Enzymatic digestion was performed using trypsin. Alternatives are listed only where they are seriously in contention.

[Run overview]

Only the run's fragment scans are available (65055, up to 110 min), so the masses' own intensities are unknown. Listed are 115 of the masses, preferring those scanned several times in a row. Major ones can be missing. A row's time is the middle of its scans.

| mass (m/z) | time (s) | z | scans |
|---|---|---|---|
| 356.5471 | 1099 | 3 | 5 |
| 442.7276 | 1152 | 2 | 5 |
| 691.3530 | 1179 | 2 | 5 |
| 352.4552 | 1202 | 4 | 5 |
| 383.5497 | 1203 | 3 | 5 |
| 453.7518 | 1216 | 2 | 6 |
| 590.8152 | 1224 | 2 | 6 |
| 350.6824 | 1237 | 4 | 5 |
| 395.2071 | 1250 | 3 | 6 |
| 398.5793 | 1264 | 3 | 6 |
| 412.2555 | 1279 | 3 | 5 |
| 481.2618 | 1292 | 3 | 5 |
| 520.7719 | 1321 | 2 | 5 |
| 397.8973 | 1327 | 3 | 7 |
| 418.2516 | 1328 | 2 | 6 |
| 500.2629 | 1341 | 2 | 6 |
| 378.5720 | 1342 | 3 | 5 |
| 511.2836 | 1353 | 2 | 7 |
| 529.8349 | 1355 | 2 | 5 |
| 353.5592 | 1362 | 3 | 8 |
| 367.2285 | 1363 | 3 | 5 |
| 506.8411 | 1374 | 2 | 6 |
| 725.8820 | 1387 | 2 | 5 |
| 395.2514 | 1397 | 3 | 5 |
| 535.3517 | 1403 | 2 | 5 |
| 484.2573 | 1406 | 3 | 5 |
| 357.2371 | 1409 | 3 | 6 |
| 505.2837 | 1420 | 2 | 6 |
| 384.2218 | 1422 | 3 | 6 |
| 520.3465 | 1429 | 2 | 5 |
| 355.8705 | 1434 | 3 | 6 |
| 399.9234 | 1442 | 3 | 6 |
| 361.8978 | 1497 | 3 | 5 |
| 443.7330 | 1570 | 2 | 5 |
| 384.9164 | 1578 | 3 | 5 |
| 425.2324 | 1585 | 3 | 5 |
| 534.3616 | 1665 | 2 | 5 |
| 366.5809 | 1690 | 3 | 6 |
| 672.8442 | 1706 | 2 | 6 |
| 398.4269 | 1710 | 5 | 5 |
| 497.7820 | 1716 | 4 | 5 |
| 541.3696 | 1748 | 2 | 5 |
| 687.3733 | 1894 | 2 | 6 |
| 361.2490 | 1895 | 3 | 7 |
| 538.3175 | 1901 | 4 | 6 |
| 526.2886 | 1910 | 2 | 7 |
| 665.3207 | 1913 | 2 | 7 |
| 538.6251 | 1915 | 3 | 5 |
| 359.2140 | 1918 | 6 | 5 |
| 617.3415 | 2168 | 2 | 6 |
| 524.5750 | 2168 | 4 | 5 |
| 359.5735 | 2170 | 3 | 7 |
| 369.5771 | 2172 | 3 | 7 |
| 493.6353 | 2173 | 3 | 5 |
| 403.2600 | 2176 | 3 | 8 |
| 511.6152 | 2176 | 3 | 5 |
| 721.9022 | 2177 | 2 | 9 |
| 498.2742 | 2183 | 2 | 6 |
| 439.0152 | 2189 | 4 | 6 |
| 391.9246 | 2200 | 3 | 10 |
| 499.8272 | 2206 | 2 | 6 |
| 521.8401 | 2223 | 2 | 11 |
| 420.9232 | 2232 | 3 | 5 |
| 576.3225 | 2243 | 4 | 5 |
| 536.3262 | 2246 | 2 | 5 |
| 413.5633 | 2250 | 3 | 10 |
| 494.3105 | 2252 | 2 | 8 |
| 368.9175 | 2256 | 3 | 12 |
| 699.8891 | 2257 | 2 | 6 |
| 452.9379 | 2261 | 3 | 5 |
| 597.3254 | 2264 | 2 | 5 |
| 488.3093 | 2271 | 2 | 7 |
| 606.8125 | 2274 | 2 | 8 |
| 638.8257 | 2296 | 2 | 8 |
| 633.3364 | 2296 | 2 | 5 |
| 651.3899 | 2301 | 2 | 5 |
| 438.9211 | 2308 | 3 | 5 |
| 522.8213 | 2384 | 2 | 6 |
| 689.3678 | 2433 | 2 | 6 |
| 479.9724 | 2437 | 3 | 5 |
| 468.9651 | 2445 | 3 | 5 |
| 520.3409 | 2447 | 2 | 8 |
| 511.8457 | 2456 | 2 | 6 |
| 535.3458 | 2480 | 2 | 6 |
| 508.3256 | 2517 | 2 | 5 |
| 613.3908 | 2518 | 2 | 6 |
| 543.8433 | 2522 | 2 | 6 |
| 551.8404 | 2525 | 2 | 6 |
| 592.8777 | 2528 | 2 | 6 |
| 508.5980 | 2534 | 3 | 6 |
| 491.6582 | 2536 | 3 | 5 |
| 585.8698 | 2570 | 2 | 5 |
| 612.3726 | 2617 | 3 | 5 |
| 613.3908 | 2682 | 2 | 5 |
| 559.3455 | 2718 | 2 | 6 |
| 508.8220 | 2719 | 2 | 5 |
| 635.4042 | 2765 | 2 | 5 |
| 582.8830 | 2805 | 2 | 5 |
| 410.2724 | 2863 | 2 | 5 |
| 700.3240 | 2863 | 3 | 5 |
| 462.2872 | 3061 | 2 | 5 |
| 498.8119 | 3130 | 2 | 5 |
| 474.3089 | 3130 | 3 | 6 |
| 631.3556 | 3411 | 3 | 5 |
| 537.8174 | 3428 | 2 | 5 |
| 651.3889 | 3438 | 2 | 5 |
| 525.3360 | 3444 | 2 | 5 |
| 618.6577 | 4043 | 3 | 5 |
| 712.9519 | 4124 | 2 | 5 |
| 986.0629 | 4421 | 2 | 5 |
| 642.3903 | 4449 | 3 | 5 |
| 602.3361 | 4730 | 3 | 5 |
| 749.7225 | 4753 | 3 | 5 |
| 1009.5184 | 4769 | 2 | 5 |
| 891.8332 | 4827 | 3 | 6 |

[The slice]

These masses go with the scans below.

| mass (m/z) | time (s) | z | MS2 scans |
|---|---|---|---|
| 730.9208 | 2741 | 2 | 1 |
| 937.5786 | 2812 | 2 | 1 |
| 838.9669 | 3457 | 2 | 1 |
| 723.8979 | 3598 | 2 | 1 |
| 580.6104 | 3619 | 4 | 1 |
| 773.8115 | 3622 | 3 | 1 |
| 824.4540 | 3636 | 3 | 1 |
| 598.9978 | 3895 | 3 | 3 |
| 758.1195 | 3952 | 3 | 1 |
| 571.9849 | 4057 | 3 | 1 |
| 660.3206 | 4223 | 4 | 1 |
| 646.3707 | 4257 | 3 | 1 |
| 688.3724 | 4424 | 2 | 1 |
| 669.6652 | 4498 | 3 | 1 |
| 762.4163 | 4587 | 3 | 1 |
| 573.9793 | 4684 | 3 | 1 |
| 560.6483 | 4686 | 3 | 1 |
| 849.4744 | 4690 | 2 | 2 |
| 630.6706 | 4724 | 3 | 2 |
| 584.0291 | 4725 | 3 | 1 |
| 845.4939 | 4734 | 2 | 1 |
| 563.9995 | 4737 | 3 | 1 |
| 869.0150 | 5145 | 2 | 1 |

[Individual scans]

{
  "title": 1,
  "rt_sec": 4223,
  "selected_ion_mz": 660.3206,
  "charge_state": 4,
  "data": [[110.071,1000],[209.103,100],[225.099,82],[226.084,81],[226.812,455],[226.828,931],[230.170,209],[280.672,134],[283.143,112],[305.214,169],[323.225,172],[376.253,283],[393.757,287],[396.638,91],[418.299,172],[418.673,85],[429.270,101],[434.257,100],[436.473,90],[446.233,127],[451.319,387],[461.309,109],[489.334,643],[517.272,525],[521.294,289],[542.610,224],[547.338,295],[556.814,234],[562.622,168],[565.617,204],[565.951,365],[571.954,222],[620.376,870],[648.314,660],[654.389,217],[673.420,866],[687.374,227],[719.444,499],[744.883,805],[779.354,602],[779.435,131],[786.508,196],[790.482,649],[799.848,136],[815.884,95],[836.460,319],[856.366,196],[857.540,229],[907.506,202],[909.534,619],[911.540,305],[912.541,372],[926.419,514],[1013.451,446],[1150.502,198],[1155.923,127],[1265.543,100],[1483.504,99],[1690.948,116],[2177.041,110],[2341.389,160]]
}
ID: [TMTpro]-AIMVAHNANFDHSFMMAAAER
Reliability: 99%
Explained peaks: 446.233 y(4), 517.272 y(5), 648.314 y(6), 779.354 y(7), 926.419 y(8), 1013.451 y(9), 1150.502 y(10), 1265.543 y(11), 856.366 y(15)++, 376.253 b(1), 489.334 b(2), 620.376 b(3), 719.444 b(4), 790.482 b(5), 521.294 b(7)++, 556.814 b(8)++, 687.374 b(10)++, 744.883 b(11)++, 542.610 b(12)+++, 909.534 b(6)-H2O, 209.103 internal-AH, 225.099 internal-HS, 110.071 immonium H, 305.214 intact tag

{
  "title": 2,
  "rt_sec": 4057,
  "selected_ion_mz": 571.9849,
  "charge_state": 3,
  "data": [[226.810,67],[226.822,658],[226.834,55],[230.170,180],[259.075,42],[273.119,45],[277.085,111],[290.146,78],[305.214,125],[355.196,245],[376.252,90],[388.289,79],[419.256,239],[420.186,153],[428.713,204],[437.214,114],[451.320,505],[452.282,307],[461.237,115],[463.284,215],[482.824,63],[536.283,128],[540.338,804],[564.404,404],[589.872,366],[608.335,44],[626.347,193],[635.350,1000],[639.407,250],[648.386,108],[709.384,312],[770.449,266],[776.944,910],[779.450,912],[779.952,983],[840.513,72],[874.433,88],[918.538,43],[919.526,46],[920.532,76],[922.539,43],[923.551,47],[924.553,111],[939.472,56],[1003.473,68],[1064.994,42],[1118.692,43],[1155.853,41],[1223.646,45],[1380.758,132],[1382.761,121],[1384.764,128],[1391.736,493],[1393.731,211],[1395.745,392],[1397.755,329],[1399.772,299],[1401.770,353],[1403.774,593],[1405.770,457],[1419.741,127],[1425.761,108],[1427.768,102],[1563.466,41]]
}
ID: [TMTpro]-ASYTM[Oxidation]EFLK[TMTpro]
Reliability: 90%
Explained peaks: 451.320 y(1), 564.404 y(2), 840.513 y(4), 376.252 b(1), 463.284 b(2), 626.347 b(3), 874.433 b(5), 1003.473 b(6), 923.551 y(5)-CH4SO, 608.335 b(3)-H2O, 709.384 b(4)-H2O, 939.472 b(6)-CH4SO, 305.214 intact tag

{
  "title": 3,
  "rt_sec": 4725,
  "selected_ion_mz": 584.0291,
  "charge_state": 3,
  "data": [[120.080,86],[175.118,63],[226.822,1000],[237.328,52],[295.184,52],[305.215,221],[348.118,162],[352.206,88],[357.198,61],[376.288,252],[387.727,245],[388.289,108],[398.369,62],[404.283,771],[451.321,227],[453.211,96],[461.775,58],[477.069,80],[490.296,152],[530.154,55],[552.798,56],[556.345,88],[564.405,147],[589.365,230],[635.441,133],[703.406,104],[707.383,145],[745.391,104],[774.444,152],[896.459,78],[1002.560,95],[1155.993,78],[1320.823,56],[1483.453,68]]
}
ID: [TMTpro]-GGAVNALDLAIK[TMTpro]
Reliability: 99%
Explained peaks: 451.321 y(1), 564.405 y(2), 635.441 y(3), 490.296 b(3), 589.365 b(4), 703.406 b(5), 774.444 b(6), 1002.560 b(8), 305.215 intact tag

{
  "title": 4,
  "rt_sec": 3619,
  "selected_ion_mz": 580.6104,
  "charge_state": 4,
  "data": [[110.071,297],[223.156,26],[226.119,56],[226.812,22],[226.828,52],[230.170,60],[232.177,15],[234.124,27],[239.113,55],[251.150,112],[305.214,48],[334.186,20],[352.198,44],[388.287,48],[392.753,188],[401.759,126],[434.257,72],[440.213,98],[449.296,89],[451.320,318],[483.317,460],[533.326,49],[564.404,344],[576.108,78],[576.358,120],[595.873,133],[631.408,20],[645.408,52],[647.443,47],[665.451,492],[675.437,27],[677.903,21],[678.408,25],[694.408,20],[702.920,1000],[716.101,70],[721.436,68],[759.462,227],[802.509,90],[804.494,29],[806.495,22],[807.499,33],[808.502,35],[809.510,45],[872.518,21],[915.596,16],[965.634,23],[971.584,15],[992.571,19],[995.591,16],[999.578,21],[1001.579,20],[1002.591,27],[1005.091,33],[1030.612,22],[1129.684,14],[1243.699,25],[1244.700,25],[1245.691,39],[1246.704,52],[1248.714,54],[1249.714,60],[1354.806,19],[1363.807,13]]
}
ID: [TMTpro]-EVK[TMTpro]PQVDIHTLK[TMTpro]
Reliability: 99%
Explained peaks: 451.320 y(1), 564.404 y(2), 665.451 y(3), 802.509 y(4), 401.759 y(4)++, 915.596 y(5), 1030.612 y(6), 1129.684 y(7), 1354.806 y(9), 677.903 y(9)++, 434.257 b(1), 533.326 b(2), 965.634 b(3), 483.317 b(3)++, 595.873 b(5)++, 645.408 b(6)++, 702.920 b(7)++, 759.462 b(8)++, 647.443 y(3)-H2O, 392.753 y(4)-H2O++, 449.296 y(5)-H2O++, 694.408 b(7)-NH3++, 576.108 precursor-H2O++++, 576.358 precursor-NH3++++, 223.156 internal-IH-CO, 226.119 internal-PQ, 239.113 internal-HT, 251.150 internal-IH, 334.186 internal-IHT-H2O, 352.198 internal-IHT, 440.213 internal-PQVD, 110.071 immonium H, 305.214 intact tag, 678.408 y(9)++ M+1

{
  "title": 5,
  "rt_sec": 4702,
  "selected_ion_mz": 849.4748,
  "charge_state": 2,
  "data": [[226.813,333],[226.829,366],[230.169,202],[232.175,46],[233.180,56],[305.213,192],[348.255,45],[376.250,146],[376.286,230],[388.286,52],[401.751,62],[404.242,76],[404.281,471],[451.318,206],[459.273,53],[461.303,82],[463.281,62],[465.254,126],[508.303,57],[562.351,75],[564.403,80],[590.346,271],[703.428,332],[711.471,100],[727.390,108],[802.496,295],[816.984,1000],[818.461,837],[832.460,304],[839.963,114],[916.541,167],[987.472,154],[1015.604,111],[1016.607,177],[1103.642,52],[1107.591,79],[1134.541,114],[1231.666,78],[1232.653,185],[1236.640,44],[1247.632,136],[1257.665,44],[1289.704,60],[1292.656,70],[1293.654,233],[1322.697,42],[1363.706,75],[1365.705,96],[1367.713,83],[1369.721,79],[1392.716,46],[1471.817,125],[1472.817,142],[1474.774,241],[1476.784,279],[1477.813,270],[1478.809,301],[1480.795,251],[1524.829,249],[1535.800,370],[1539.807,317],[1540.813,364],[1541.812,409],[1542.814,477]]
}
Compared with scan 2, this peptide measures about 16.00 Da lighter. The peaks in common include scan 2's b(1), b(2), y(1) and y(2). Shifted by that mass: scan 2's b(6) to 987.472.
ID: [TMTpro]-ASYTMEFLK[TMTpro]
Reliability: 90%
Explained peaks: 451.318 y(1), 564.403 y(2), 711.471 y(3), 1322.697 y(8), 376.250 b(1), 463.281 b(2), 727.390 b(4), 987.472 b(6), 1134.541 b(7), 1247.632 b(8), 348.255 a(1), 305.213 intact tag

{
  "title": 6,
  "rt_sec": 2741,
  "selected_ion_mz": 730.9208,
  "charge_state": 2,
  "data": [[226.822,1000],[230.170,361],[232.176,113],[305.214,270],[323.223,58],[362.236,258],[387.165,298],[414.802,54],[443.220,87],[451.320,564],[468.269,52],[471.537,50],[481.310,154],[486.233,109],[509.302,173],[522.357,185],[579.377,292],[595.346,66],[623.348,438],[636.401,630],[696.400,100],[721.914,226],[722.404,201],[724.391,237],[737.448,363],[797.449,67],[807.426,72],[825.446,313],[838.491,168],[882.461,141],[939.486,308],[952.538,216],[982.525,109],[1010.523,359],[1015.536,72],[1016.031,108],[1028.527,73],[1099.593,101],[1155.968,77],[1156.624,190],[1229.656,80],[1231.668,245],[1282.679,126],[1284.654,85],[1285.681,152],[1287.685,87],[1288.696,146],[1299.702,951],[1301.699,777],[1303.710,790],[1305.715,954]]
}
ID: [TMTpro]-GFNTTGGAK[TMTpro]
Reliability: 99%
Explained peaks: 451.320 y(1), 522.357 y(2), 579.377 y(3), 636.401 y(4), 737.448 y(5), 838.491 y(6), 952.538 y(7), 362.236 b(1), 509.302 b(2), 623.348 b(3), 724.391 b(4), 825.446 b(5), 882.461 b(6), 939.486 b(7), 1010.523 b(8), 807.426 b(5)-H2O, 481.310 a(2), 595.346 a(3), 696.400 a(4), 797.449 a(5), 982.525 a(8), 721.914 precursor-H2O++, 722.404 precursor-NH3++, 305.214 intact tag

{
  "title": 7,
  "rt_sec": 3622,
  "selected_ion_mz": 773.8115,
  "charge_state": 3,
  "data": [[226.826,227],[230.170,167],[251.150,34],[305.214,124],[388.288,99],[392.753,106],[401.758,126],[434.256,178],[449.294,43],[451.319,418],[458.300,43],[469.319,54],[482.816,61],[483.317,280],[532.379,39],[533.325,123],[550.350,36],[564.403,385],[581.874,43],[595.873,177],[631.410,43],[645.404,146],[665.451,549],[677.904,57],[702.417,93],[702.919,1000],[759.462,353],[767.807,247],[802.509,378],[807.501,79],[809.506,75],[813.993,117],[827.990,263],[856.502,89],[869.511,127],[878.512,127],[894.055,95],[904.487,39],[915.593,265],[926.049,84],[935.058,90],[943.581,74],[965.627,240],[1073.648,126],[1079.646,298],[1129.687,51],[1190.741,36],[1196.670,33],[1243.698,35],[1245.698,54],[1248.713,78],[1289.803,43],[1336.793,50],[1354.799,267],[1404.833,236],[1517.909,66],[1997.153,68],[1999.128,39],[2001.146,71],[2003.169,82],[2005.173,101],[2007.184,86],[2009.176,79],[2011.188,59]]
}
The same neutral mass as scan 4, in a different charge state and at about the same time. Shared peaks include scan 4's y(2), y(3), y(4), y(4)++, y(5), y(7), y(9) and y(9)++.
ID: [TMTpro]-EVK[TMTpro]PQVDIHTLK[TMTpro]
Reliability: 99%
Explained peaks: 451.319 y(1), 564.403 y(2), 665.451 y(3), 802.509 y(4), 401.758 y(4)++, 915.593 y(5), 458.300 y(5)++, 1129.687 y(7), 1354.799 y(9), 677.904 y(9)++, 894.055 y(10)++, 943.581 y(11)++, 434.256 b(1), 533.325 b(2), 965.627 b(3), 483.317 b(3)++, 1190.741 b(5), 595.873 b(5)++, 1289.803 b(6), 645.404 b(6)++, 1404.833 b(7), 702.919 b(7)++, 1517.909 b(8), 759.462 b(8)++, 827.990 b(9)++, 878.512 b(10)++, 935.058 b(11)++, 392.753 y(4)-H2O++, 449.294 y(5)-H2O++, 1336.793 y(9)-H2O, 869.511 b(10)-H2O++, 926.049 b(11)-H2O++, 767.807 precursor-H2O+++, 251.150 internal-IH, 532.379 internal-VK[TMTpro], 305.214 intact tag

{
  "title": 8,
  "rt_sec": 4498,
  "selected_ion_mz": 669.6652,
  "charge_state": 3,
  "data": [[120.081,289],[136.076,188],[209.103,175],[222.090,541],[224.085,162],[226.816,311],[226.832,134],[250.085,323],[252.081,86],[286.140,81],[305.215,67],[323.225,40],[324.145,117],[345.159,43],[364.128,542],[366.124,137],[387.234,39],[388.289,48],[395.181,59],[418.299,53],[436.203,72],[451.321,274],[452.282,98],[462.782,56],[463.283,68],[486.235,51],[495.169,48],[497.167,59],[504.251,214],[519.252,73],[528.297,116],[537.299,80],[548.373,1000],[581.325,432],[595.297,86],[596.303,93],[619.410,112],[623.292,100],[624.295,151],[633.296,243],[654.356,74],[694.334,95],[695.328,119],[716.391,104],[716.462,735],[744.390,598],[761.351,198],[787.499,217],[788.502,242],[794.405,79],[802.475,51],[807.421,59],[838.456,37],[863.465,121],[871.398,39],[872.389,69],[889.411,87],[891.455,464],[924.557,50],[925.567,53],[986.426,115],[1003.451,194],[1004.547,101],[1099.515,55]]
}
ID: [TMTpro]-FEYFLNQQESQNR
Reliability: 99%
Explained peaks: 504.251 y(4), 633.296 y(5), 761.351 y(6), 889.411 y(7), 1003.451 y(8), 452.282 b(1), 581.325 b(2), 744.390 b(3), 891.455 b(4), 1004.547 b(5), 486.235 y(4)-H2O, 871.398 y(7)-H2O, 872.389 y(7)-NH3, 436.203 y(7)-H2O++, 986.426 y(8)-NH3, 1099.515 y(9)-NH3, 716.391 a(3), 863.465 a(4), 120.081 immonium F, 136.076 immonium Y, 305.215 intact tag

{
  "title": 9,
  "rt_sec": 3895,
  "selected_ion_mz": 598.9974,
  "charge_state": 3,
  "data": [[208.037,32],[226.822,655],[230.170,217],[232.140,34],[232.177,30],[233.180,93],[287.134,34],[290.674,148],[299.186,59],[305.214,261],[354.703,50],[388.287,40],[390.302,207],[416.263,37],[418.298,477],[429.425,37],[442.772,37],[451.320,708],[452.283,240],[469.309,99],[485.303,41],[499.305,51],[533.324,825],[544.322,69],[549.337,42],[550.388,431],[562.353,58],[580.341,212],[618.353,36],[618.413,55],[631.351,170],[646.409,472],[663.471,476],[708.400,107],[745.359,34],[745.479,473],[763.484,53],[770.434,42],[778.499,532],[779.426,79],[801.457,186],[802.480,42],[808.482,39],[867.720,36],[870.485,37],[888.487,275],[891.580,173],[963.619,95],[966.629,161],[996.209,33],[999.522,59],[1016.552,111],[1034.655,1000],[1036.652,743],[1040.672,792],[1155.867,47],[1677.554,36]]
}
ID: [TMTpro]-FQQAQSGLSQALGR
Reliability: 90%
Explained peaks: 232.140 y(2), 416.263 y(4), 544.322 y(5), 631.351 y(6), 801.457 y(8), 888.487 y(9), 1016.552 y(10), 452.283 b(1), 580.341 b(2), 708.400 b(3), 779.426 b(4), 870.485 y(9)-H2O, 999.522 y(10)-NH3, 305.214 intact tag

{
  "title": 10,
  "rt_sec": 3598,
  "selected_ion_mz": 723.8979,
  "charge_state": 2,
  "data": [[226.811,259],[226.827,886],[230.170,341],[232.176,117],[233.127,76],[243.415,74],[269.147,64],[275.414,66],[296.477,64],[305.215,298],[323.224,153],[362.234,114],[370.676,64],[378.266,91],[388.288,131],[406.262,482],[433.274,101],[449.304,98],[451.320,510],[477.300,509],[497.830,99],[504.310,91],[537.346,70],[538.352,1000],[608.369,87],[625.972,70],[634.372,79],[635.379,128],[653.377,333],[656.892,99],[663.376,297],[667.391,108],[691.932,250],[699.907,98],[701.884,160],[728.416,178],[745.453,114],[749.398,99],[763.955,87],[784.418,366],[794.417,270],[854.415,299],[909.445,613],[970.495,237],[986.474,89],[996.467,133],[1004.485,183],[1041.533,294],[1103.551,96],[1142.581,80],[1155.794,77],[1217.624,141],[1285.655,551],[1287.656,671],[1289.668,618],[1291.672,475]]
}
ID: [TMTpro]-TAWMDSK[TMTpro]
Reliability: 99%
Explained peaks: 451.320 y(1), 538.352 y(2), 653.377 y(3), 784.418 y(4), 970.495 y(5), 1041.533 y(6), 406.262 b(1), 477.300 b(2), 663.376 b(3), 794.417 b(4), 909.445 b(5), 996.467 b(6), 378.266 a(1), 449.304 a(2), 635.379 a(3), 305.215 intact tag

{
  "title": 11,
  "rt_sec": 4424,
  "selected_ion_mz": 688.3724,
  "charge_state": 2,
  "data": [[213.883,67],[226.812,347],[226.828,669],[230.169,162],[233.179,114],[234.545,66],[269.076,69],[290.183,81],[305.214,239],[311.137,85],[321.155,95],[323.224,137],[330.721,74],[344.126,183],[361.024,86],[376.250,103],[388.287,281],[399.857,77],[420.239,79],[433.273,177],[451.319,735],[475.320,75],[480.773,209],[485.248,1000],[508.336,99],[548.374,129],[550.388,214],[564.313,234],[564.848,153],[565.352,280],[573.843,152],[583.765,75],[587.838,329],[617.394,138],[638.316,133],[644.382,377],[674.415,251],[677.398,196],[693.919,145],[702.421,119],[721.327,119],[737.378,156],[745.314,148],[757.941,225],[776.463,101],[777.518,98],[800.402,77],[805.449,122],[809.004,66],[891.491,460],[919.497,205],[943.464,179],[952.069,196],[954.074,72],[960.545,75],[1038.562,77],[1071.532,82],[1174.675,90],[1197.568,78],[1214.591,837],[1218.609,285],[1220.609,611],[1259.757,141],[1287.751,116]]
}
ID: [TMTpro]-QMIVDFYR
Reliability: 99%
Explained peaks: 485.248 y(3), 943.464 y(7), 433.273 b(1), 564.313 b(2), 677.398 b(3), 776.463 b(4), 891.491 b(5), 1038.562 b(6), 321.155 y(2)-NH3, 305.214 intact tag
Probable second peptide in the scan: [TMTpro]-VLRDGDTLLVQVK[TMTpro], charge 3, m/z 688.76; its peaks: 451.319 y(1), 550.388 y(2), 777.518 y(4), 960.545 b(6), 1174.675 b(8), 1287.751 b(9)

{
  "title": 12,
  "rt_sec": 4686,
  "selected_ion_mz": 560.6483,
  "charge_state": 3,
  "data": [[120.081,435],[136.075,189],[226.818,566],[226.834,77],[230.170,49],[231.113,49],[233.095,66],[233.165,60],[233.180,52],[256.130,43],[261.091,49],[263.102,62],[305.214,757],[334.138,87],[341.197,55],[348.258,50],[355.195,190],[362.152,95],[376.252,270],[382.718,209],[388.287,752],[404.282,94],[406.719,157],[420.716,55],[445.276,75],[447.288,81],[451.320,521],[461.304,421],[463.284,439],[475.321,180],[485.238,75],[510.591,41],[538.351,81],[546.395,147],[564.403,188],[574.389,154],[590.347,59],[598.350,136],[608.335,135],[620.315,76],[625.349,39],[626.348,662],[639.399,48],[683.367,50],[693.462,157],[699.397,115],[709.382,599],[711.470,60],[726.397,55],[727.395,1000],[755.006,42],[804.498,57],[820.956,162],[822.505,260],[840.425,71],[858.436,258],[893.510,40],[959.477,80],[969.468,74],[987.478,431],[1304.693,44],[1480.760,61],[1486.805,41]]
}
ID: no reliable match

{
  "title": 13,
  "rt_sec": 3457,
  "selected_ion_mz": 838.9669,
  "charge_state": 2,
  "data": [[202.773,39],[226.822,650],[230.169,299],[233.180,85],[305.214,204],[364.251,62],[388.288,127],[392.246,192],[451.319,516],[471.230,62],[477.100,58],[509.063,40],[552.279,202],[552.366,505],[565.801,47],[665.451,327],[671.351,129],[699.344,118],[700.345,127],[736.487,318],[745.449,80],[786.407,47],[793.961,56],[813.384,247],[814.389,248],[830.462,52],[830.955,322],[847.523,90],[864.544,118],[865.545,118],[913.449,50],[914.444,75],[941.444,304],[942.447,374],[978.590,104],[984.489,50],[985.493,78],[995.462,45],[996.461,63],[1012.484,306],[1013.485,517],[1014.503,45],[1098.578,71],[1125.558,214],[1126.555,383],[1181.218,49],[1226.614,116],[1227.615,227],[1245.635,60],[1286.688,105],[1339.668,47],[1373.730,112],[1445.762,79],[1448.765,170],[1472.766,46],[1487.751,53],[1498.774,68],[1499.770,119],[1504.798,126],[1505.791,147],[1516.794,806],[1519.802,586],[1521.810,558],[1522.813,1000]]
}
ID: [TMTpro]-SC[Carbamidomethyl]FNQALTK[TMTpro]
Reliability: 99%
Explained peaks: 451.319 y(1), 552.366 y(2), 665.451 y(3), 736.487 y(4), 864.544 y(5), 978.590 y(6), 392.246 b(1), 552.279 b(2), 699.344 b(3), 813.384 b(4), 941.444 b(5), 1012.484 b(6), 1125.558 b(7), 1226.614 b(8), 847.523 y(5)-NH3, 995.462 b(6)-NH3, 364.251 a(1), 671.351 a(3), 913.449 a(5), 984.489 a(6), 305.214 intact tag, 814.389 b(4) M+1, 865.545 y(5) M+1

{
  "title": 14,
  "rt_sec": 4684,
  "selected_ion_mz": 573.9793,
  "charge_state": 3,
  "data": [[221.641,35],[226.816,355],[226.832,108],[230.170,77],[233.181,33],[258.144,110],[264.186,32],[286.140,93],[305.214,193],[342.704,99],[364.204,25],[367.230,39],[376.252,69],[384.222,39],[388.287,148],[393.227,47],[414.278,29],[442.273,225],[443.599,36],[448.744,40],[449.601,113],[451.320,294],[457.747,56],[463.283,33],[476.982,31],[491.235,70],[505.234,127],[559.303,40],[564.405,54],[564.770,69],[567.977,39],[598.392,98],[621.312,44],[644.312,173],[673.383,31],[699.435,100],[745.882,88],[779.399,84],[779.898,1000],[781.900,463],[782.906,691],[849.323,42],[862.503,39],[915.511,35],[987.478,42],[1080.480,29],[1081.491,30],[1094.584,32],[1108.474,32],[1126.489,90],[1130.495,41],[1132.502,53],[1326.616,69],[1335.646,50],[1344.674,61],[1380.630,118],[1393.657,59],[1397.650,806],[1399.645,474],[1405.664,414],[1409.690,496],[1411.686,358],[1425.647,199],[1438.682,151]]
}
ID: no confident match

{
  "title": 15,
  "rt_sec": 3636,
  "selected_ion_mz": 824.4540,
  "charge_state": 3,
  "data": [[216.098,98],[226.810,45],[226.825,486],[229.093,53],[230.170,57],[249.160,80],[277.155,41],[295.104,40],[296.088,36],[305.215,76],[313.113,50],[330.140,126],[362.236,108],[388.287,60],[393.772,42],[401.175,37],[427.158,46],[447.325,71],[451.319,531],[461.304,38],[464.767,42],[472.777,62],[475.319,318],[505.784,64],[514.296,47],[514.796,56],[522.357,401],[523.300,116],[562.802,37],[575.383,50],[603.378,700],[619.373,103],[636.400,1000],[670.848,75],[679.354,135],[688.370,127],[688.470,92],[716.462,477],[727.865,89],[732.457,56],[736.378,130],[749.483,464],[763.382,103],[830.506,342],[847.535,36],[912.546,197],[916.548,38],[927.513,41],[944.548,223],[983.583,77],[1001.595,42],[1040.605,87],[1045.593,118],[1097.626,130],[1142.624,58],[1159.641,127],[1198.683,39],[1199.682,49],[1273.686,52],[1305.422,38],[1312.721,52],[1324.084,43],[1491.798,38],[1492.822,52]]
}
ID: [TMTpro]-GIQINNTNNTGGAYINAK[TMTpro]
Reliability: 99%
Explained peaks: 451.319 y(1), 522.357 y(2), 636.400 y(3), 749.483 y(4), 912.546 y(5), 983.583 y(6), 1040.605 y(7), 1097.626 y(8), 1198.683 y(9), 1312.721 y(10), 362.236 b(1), 475.319 b(2), 603.378 b(3), 716.462 b(4), 830.506 b(5), 944.548 b(6), 1045.593 b(7), 1159.641 b(8), 1273.686 b(9), 619.373 y(3)-NH3, 732.457 y(4)-NH3, 927.513 b(6)-NH3, 447.325 a(2), 575.383 a(3), 688.470 a(4), 916.548 a(6), 216.098 internal-NT, 229.093 internal-NN, 249.160 internal-YI-CO, 277.155 internal-YI, 330.140 internal-NNT, 305.215 intact tag, 1199.682 y(9) M+1

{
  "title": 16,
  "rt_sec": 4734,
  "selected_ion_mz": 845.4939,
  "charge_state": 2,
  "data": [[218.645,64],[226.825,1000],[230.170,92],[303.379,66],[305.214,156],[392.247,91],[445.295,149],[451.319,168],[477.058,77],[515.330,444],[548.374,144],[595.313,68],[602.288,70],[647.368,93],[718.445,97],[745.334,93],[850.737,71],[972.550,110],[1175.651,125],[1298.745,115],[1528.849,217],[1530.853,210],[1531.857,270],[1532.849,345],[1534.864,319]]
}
ID: [TMTpro]-SLNVTGIADLNIR
Reliability: 90%
Explained peaks: 515.330 y(4), 972.550 y(9), 1298.745 y(12), 392.247 b(1), 718.445 b(4), 1175.651 b(9), 305.214 intact tag

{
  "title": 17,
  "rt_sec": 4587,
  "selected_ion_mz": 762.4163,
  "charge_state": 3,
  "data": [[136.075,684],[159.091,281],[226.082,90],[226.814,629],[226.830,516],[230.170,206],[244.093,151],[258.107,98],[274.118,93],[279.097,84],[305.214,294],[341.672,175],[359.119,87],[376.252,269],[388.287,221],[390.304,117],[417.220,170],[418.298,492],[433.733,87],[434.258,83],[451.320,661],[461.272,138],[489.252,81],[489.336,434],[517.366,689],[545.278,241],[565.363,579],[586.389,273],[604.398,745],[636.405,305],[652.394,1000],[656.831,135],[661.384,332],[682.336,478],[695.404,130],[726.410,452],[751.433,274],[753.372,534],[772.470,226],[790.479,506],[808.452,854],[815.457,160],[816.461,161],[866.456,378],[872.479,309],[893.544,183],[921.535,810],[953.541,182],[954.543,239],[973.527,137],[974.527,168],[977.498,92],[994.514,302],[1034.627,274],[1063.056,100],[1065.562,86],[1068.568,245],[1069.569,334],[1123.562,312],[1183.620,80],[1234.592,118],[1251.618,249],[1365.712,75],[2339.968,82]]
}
ID: [TMTpro]-ALFN[Deamidated]GLLQEQLAHQNQR
Reliability: 99%
Explained peaks: 417.220 y(3), 545.278 y(4), 682.336 y(5), 341.672 y(5)++, 753.372 y(6), 866.456 y(7), 433.733 y(7)++, 994.514 y(8), 1123.562 y(9), 1251.618 y(10), 376.252 b(1), 489.336 b(2), 636.405 b(3), 751.433 b(4), 808.452 b(5), 921.535 b(6), 1034.627 b(7), 977.498 y(8)-NH3, 489.252 y(8)-NH3++, 1234.592 y(10)-NH3, 893.544 a(6), 305.214 intact tag

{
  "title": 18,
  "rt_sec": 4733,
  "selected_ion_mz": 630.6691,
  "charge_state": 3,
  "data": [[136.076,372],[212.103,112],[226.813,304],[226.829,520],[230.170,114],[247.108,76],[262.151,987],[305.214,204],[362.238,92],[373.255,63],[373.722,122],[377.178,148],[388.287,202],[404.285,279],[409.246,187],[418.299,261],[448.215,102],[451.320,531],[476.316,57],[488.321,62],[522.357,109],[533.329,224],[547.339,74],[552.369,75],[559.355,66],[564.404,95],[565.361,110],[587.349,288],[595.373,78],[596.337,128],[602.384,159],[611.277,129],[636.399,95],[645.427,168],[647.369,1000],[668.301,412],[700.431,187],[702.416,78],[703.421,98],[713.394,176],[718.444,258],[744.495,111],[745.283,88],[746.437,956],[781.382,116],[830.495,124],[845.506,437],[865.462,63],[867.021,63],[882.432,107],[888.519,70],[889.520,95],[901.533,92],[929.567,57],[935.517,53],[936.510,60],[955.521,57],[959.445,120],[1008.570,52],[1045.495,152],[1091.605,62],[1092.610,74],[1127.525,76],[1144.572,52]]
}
ID: [TMTpro]-LDNVVYTLGYAN[Deamidated]SR
Reliability: 99%
Explained peaks: 262.151 y(2), 377.178 y(3), 448.215 y(4), 611.277 y(5), 668.301 y(6), 781.382 y(7), 882.432 y(8), 1045.495 y(9), 1144.572 y(10), 418.299 b(1), 533.329 b(2), 647.369 b(3), 746.437 b(4), 845.506 b(5), 1008.570 b(6), 1091.605 b(7)-H2O, 718.444 a(4), 136.076 immonium Y, 305.214 intact tag, 1092.610 b(7)-H2O M+1

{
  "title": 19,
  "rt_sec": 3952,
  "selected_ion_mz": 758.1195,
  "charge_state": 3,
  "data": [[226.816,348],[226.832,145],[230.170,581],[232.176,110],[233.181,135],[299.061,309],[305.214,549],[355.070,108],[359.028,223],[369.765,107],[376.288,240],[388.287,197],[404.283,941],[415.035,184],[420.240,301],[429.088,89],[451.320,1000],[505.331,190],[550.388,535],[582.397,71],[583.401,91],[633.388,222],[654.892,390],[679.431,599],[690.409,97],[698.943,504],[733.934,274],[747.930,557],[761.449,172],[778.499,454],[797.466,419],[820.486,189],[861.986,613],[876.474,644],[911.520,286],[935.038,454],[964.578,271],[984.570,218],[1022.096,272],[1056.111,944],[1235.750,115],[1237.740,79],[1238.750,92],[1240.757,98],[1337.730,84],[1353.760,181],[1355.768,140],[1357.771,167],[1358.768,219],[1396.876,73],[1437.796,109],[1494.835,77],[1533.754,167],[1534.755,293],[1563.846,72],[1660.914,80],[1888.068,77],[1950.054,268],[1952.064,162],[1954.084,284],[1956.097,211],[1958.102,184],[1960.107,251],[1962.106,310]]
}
ID: [TMTpro]-VTQGADK[TMTpro]WVEVK[TMTpro]
Reliability: 99%
Explained peaks: 451.320 y(1), 550.388 y(2), 679.431 y(3), 778.499 y(4), 964.578 y(5), 1396.876 y(6), 698.943 y(6)++, 820.486 y(9)++, 935.038 y(11)++, 404.283 b(1), 505.331 b(2), 633.388 b(3), 690.409 b(4), 761.449 b(5), 876.474 b(6), 654.892 b(7)++, 747.930 b(8)++, 797.466 b(9)++, 861.986 b(10)++, 911.520 b(11)++, 376.288 a(1), 305.214 intact tag

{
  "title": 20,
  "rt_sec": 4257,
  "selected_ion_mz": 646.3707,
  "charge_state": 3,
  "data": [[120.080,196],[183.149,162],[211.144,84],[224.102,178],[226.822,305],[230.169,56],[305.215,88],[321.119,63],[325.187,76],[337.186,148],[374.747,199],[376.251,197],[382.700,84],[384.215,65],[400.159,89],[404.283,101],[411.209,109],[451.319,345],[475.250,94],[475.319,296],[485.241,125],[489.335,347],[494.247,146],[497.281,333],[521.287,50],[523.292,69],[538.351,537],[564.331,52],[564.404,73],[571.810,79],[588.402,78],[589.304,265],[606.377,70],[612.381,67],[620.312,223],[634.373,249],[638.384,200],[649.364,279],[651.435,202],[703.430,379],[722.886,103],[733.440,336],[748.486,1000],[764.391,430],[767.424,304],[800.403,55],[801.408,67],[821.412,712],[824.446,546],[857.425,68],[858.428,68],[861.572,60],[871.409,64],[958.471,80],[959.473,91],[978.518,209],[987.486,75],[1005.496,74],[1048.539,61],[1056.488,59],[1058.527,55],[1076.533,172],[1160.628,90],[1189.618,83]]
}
ID: [TMTpro]-ALC[Carbamidomethyl]DGPSALPLSK[TMTpro]
Reliability: 99%
Explained peaks: 451.319 y(1), 538.351 y(2), 651.435 y(3), 748.486 y(4), 374.747 y(4)++, 861.572 y(5), 521.287 y(12)+++, 376.251 b(1), 489.335 b(2), 649.364 b(3), 764.391 b(4), 821.412 b(5), 1005.496 b(7), 1076.533 b(8), 1189.618 b(9), 987.486 b(7)-H2O, 1058.527 b(8)-H2O, 1048.539 a(8), 183.149 internal-LP-CO, 211.144 internal-LP, 305.215 intact tag

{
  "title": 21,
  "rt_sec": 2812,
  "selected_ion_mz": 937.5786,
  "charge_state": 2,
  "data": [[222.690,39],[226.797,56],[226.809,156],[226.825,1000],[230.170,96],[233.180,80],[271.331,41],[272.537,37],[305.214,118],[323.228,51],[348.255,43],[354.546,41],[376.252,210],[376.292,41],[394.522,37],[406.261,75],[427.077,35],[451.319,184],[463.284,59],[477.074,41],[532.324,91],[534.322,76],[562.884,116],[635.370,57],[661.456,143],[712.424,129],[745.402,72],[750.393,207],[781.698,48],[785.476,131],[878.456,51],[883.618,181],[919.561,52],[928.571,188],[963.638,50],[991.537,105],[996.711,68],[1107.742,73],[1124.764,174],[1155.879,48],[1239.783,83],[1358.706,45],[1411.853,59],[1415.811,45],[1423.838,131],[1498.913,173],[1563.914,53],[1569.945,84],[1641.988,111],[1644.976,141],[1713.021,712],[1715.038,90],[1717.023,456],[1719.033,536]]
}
ID: [TMTpro]-ASATDQLK[TMTpro]K[TMTpro]
Reliability: 99%
Explained peaks: 451.319 y(1), 883.618 y(2), 996.711 y(3), 1124.764 y(4), 562.884 y(4)++, 1239.783 y(5), 1498.913 y(8), 376.252 b(1), 463.284 b(2), 534.322 b(3), 635.370 b(4), 750.393 b(5), 878.456 b(6), 991.537 b(7), 1423.838 b(8), 712.424 b(8)++, 1107.742 y(4)-NH3, 348.255 a(1), 928.571 precursor-H2O++, 305.214 intact tag

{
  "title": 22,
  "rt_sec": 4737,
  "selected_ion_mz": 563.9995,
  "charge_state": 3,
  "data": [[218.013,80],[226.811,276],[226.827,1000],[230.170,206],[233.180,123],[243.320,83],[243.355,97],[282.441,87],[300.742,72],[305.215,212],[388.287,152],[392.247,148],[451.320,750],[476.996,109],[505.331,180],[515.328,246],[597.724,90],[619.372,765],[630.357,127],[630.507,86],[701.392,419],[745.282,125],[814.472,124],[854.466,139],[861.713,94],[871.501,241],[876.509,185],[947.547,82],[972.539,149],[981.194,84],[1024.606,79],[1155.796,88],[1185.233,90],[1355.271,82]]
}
Same neutral mass as scan 16, at another charge and at about the same time. Recurring here: scan 16's b(1), y(4) and y(9).
ID: [TMTpro]-SLNVTGIADLNIR
Reliability: 99%
Explained peaks: 515.328 y(4), 630.357 y(5), 701.392 y(6), 814.472 y(7), 871.501 y(8), 972.539 y(9), 392.247 b(1), 505.331 b(2), 619.372 b(3), 876.509 b(6), 854.466 y(8)-NH3, 305.215 intact tag

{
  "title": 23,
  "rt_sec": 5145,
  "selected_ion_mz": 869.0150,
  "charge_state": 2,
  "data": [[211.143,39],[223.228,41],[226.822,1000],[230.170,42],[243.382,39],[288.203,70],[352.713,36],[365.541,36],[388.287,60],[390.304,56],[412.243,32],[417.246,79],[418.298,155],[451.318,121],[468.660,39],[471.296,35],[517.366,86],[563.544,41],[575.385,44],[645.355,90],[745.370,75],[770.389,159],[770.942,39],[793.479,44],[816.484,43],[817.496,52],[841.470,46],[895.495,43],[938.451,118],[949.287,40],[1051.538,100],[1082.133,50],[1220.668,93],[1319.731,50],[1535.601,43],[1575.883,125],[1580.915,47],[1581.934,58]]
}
ID: [TMTpro]-IVPLIHDIDELR
Reliability: 90%
Explained peaks: 288.203 y(2), 417.246 y(3), 645.355 y(5), 1220.668 y(10), 1319.731 y(11), 418.298 b(1), 517.366 b(2), 390.304 a(1)

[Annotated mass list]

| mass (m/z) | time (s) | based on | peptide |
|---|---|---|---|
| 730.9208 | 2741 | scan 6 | [TMTpro]-GFNTTGGAK[TMTpro] |
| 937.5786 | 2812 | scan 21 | [TMTpro]-ASATDQLK[TMTpro]K[TMTpro] |
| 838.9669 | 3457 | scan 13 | [TMTpro]-SC[Carbamidomethyl]FNQALTK[TMTpro] |
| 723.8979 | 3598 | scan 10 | [TMTpro]-TAWMDSK[TMTpro] |
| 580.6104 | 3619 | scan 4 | [TMTpro]-EVK[TMTpro]PQVDIHTLK[TMTpro] |
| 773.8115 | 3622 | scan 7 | [TMTpro]-EVK[TMTpro]PQVDIHTLK[TMTpro] |
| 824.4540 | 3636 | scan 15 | [TMTpro]-GIQINNTNNTGGAYINAK[TMTpro] |
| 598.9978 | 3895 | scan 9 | [TMTpro]-FQQAQSGLSQALGR |
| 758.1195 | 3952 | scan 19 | [TMTpro]-VTQGADK[TMTpro]WVEVK[TMTpro] |
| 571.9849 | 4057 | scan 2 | [TMTpro]-ASYTM[Oxidation]EFLK[TMTpro] |
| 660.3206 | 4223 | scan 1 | [TMTpro]-AIMVAHNANFDHSFMMAAAER |
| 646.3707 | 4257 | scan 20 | [TMTpro]-ALC[Carbamidomethyl]DGPSALPLSK[TMTpro] |
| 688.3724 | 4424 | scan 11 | [TMTpro]-QMIVDFYR |
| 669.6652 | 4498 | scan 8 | [TMTpro]-FEYFLNQQESQNR |
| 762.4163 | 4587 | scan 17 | [TMTpro]-ALFN[Deamidated]GLLQEQLAHQNQR |
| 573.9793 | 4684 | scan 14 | not assigned |
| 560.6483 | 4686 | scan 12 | not assigned |
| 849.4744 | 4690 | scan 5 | [TMTpro]-ASYTMEFLK[TMTpro] |
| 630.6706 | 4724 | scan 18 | [TMTpro]-LDNVVYTLGYAN[Deamidated]SR |
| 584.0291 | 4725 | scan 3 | [TMTpro]-GGAVNALDLAIK[TMTpro] |
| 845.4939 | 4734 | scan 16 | [TMTpro]-SLNVTGIADLNIR |
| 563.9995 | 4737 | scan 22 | [TMTpro]-SLNVTGIADLNIR |
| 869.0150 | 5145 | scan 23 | [TMTpro]-IVPLIHDIDELR |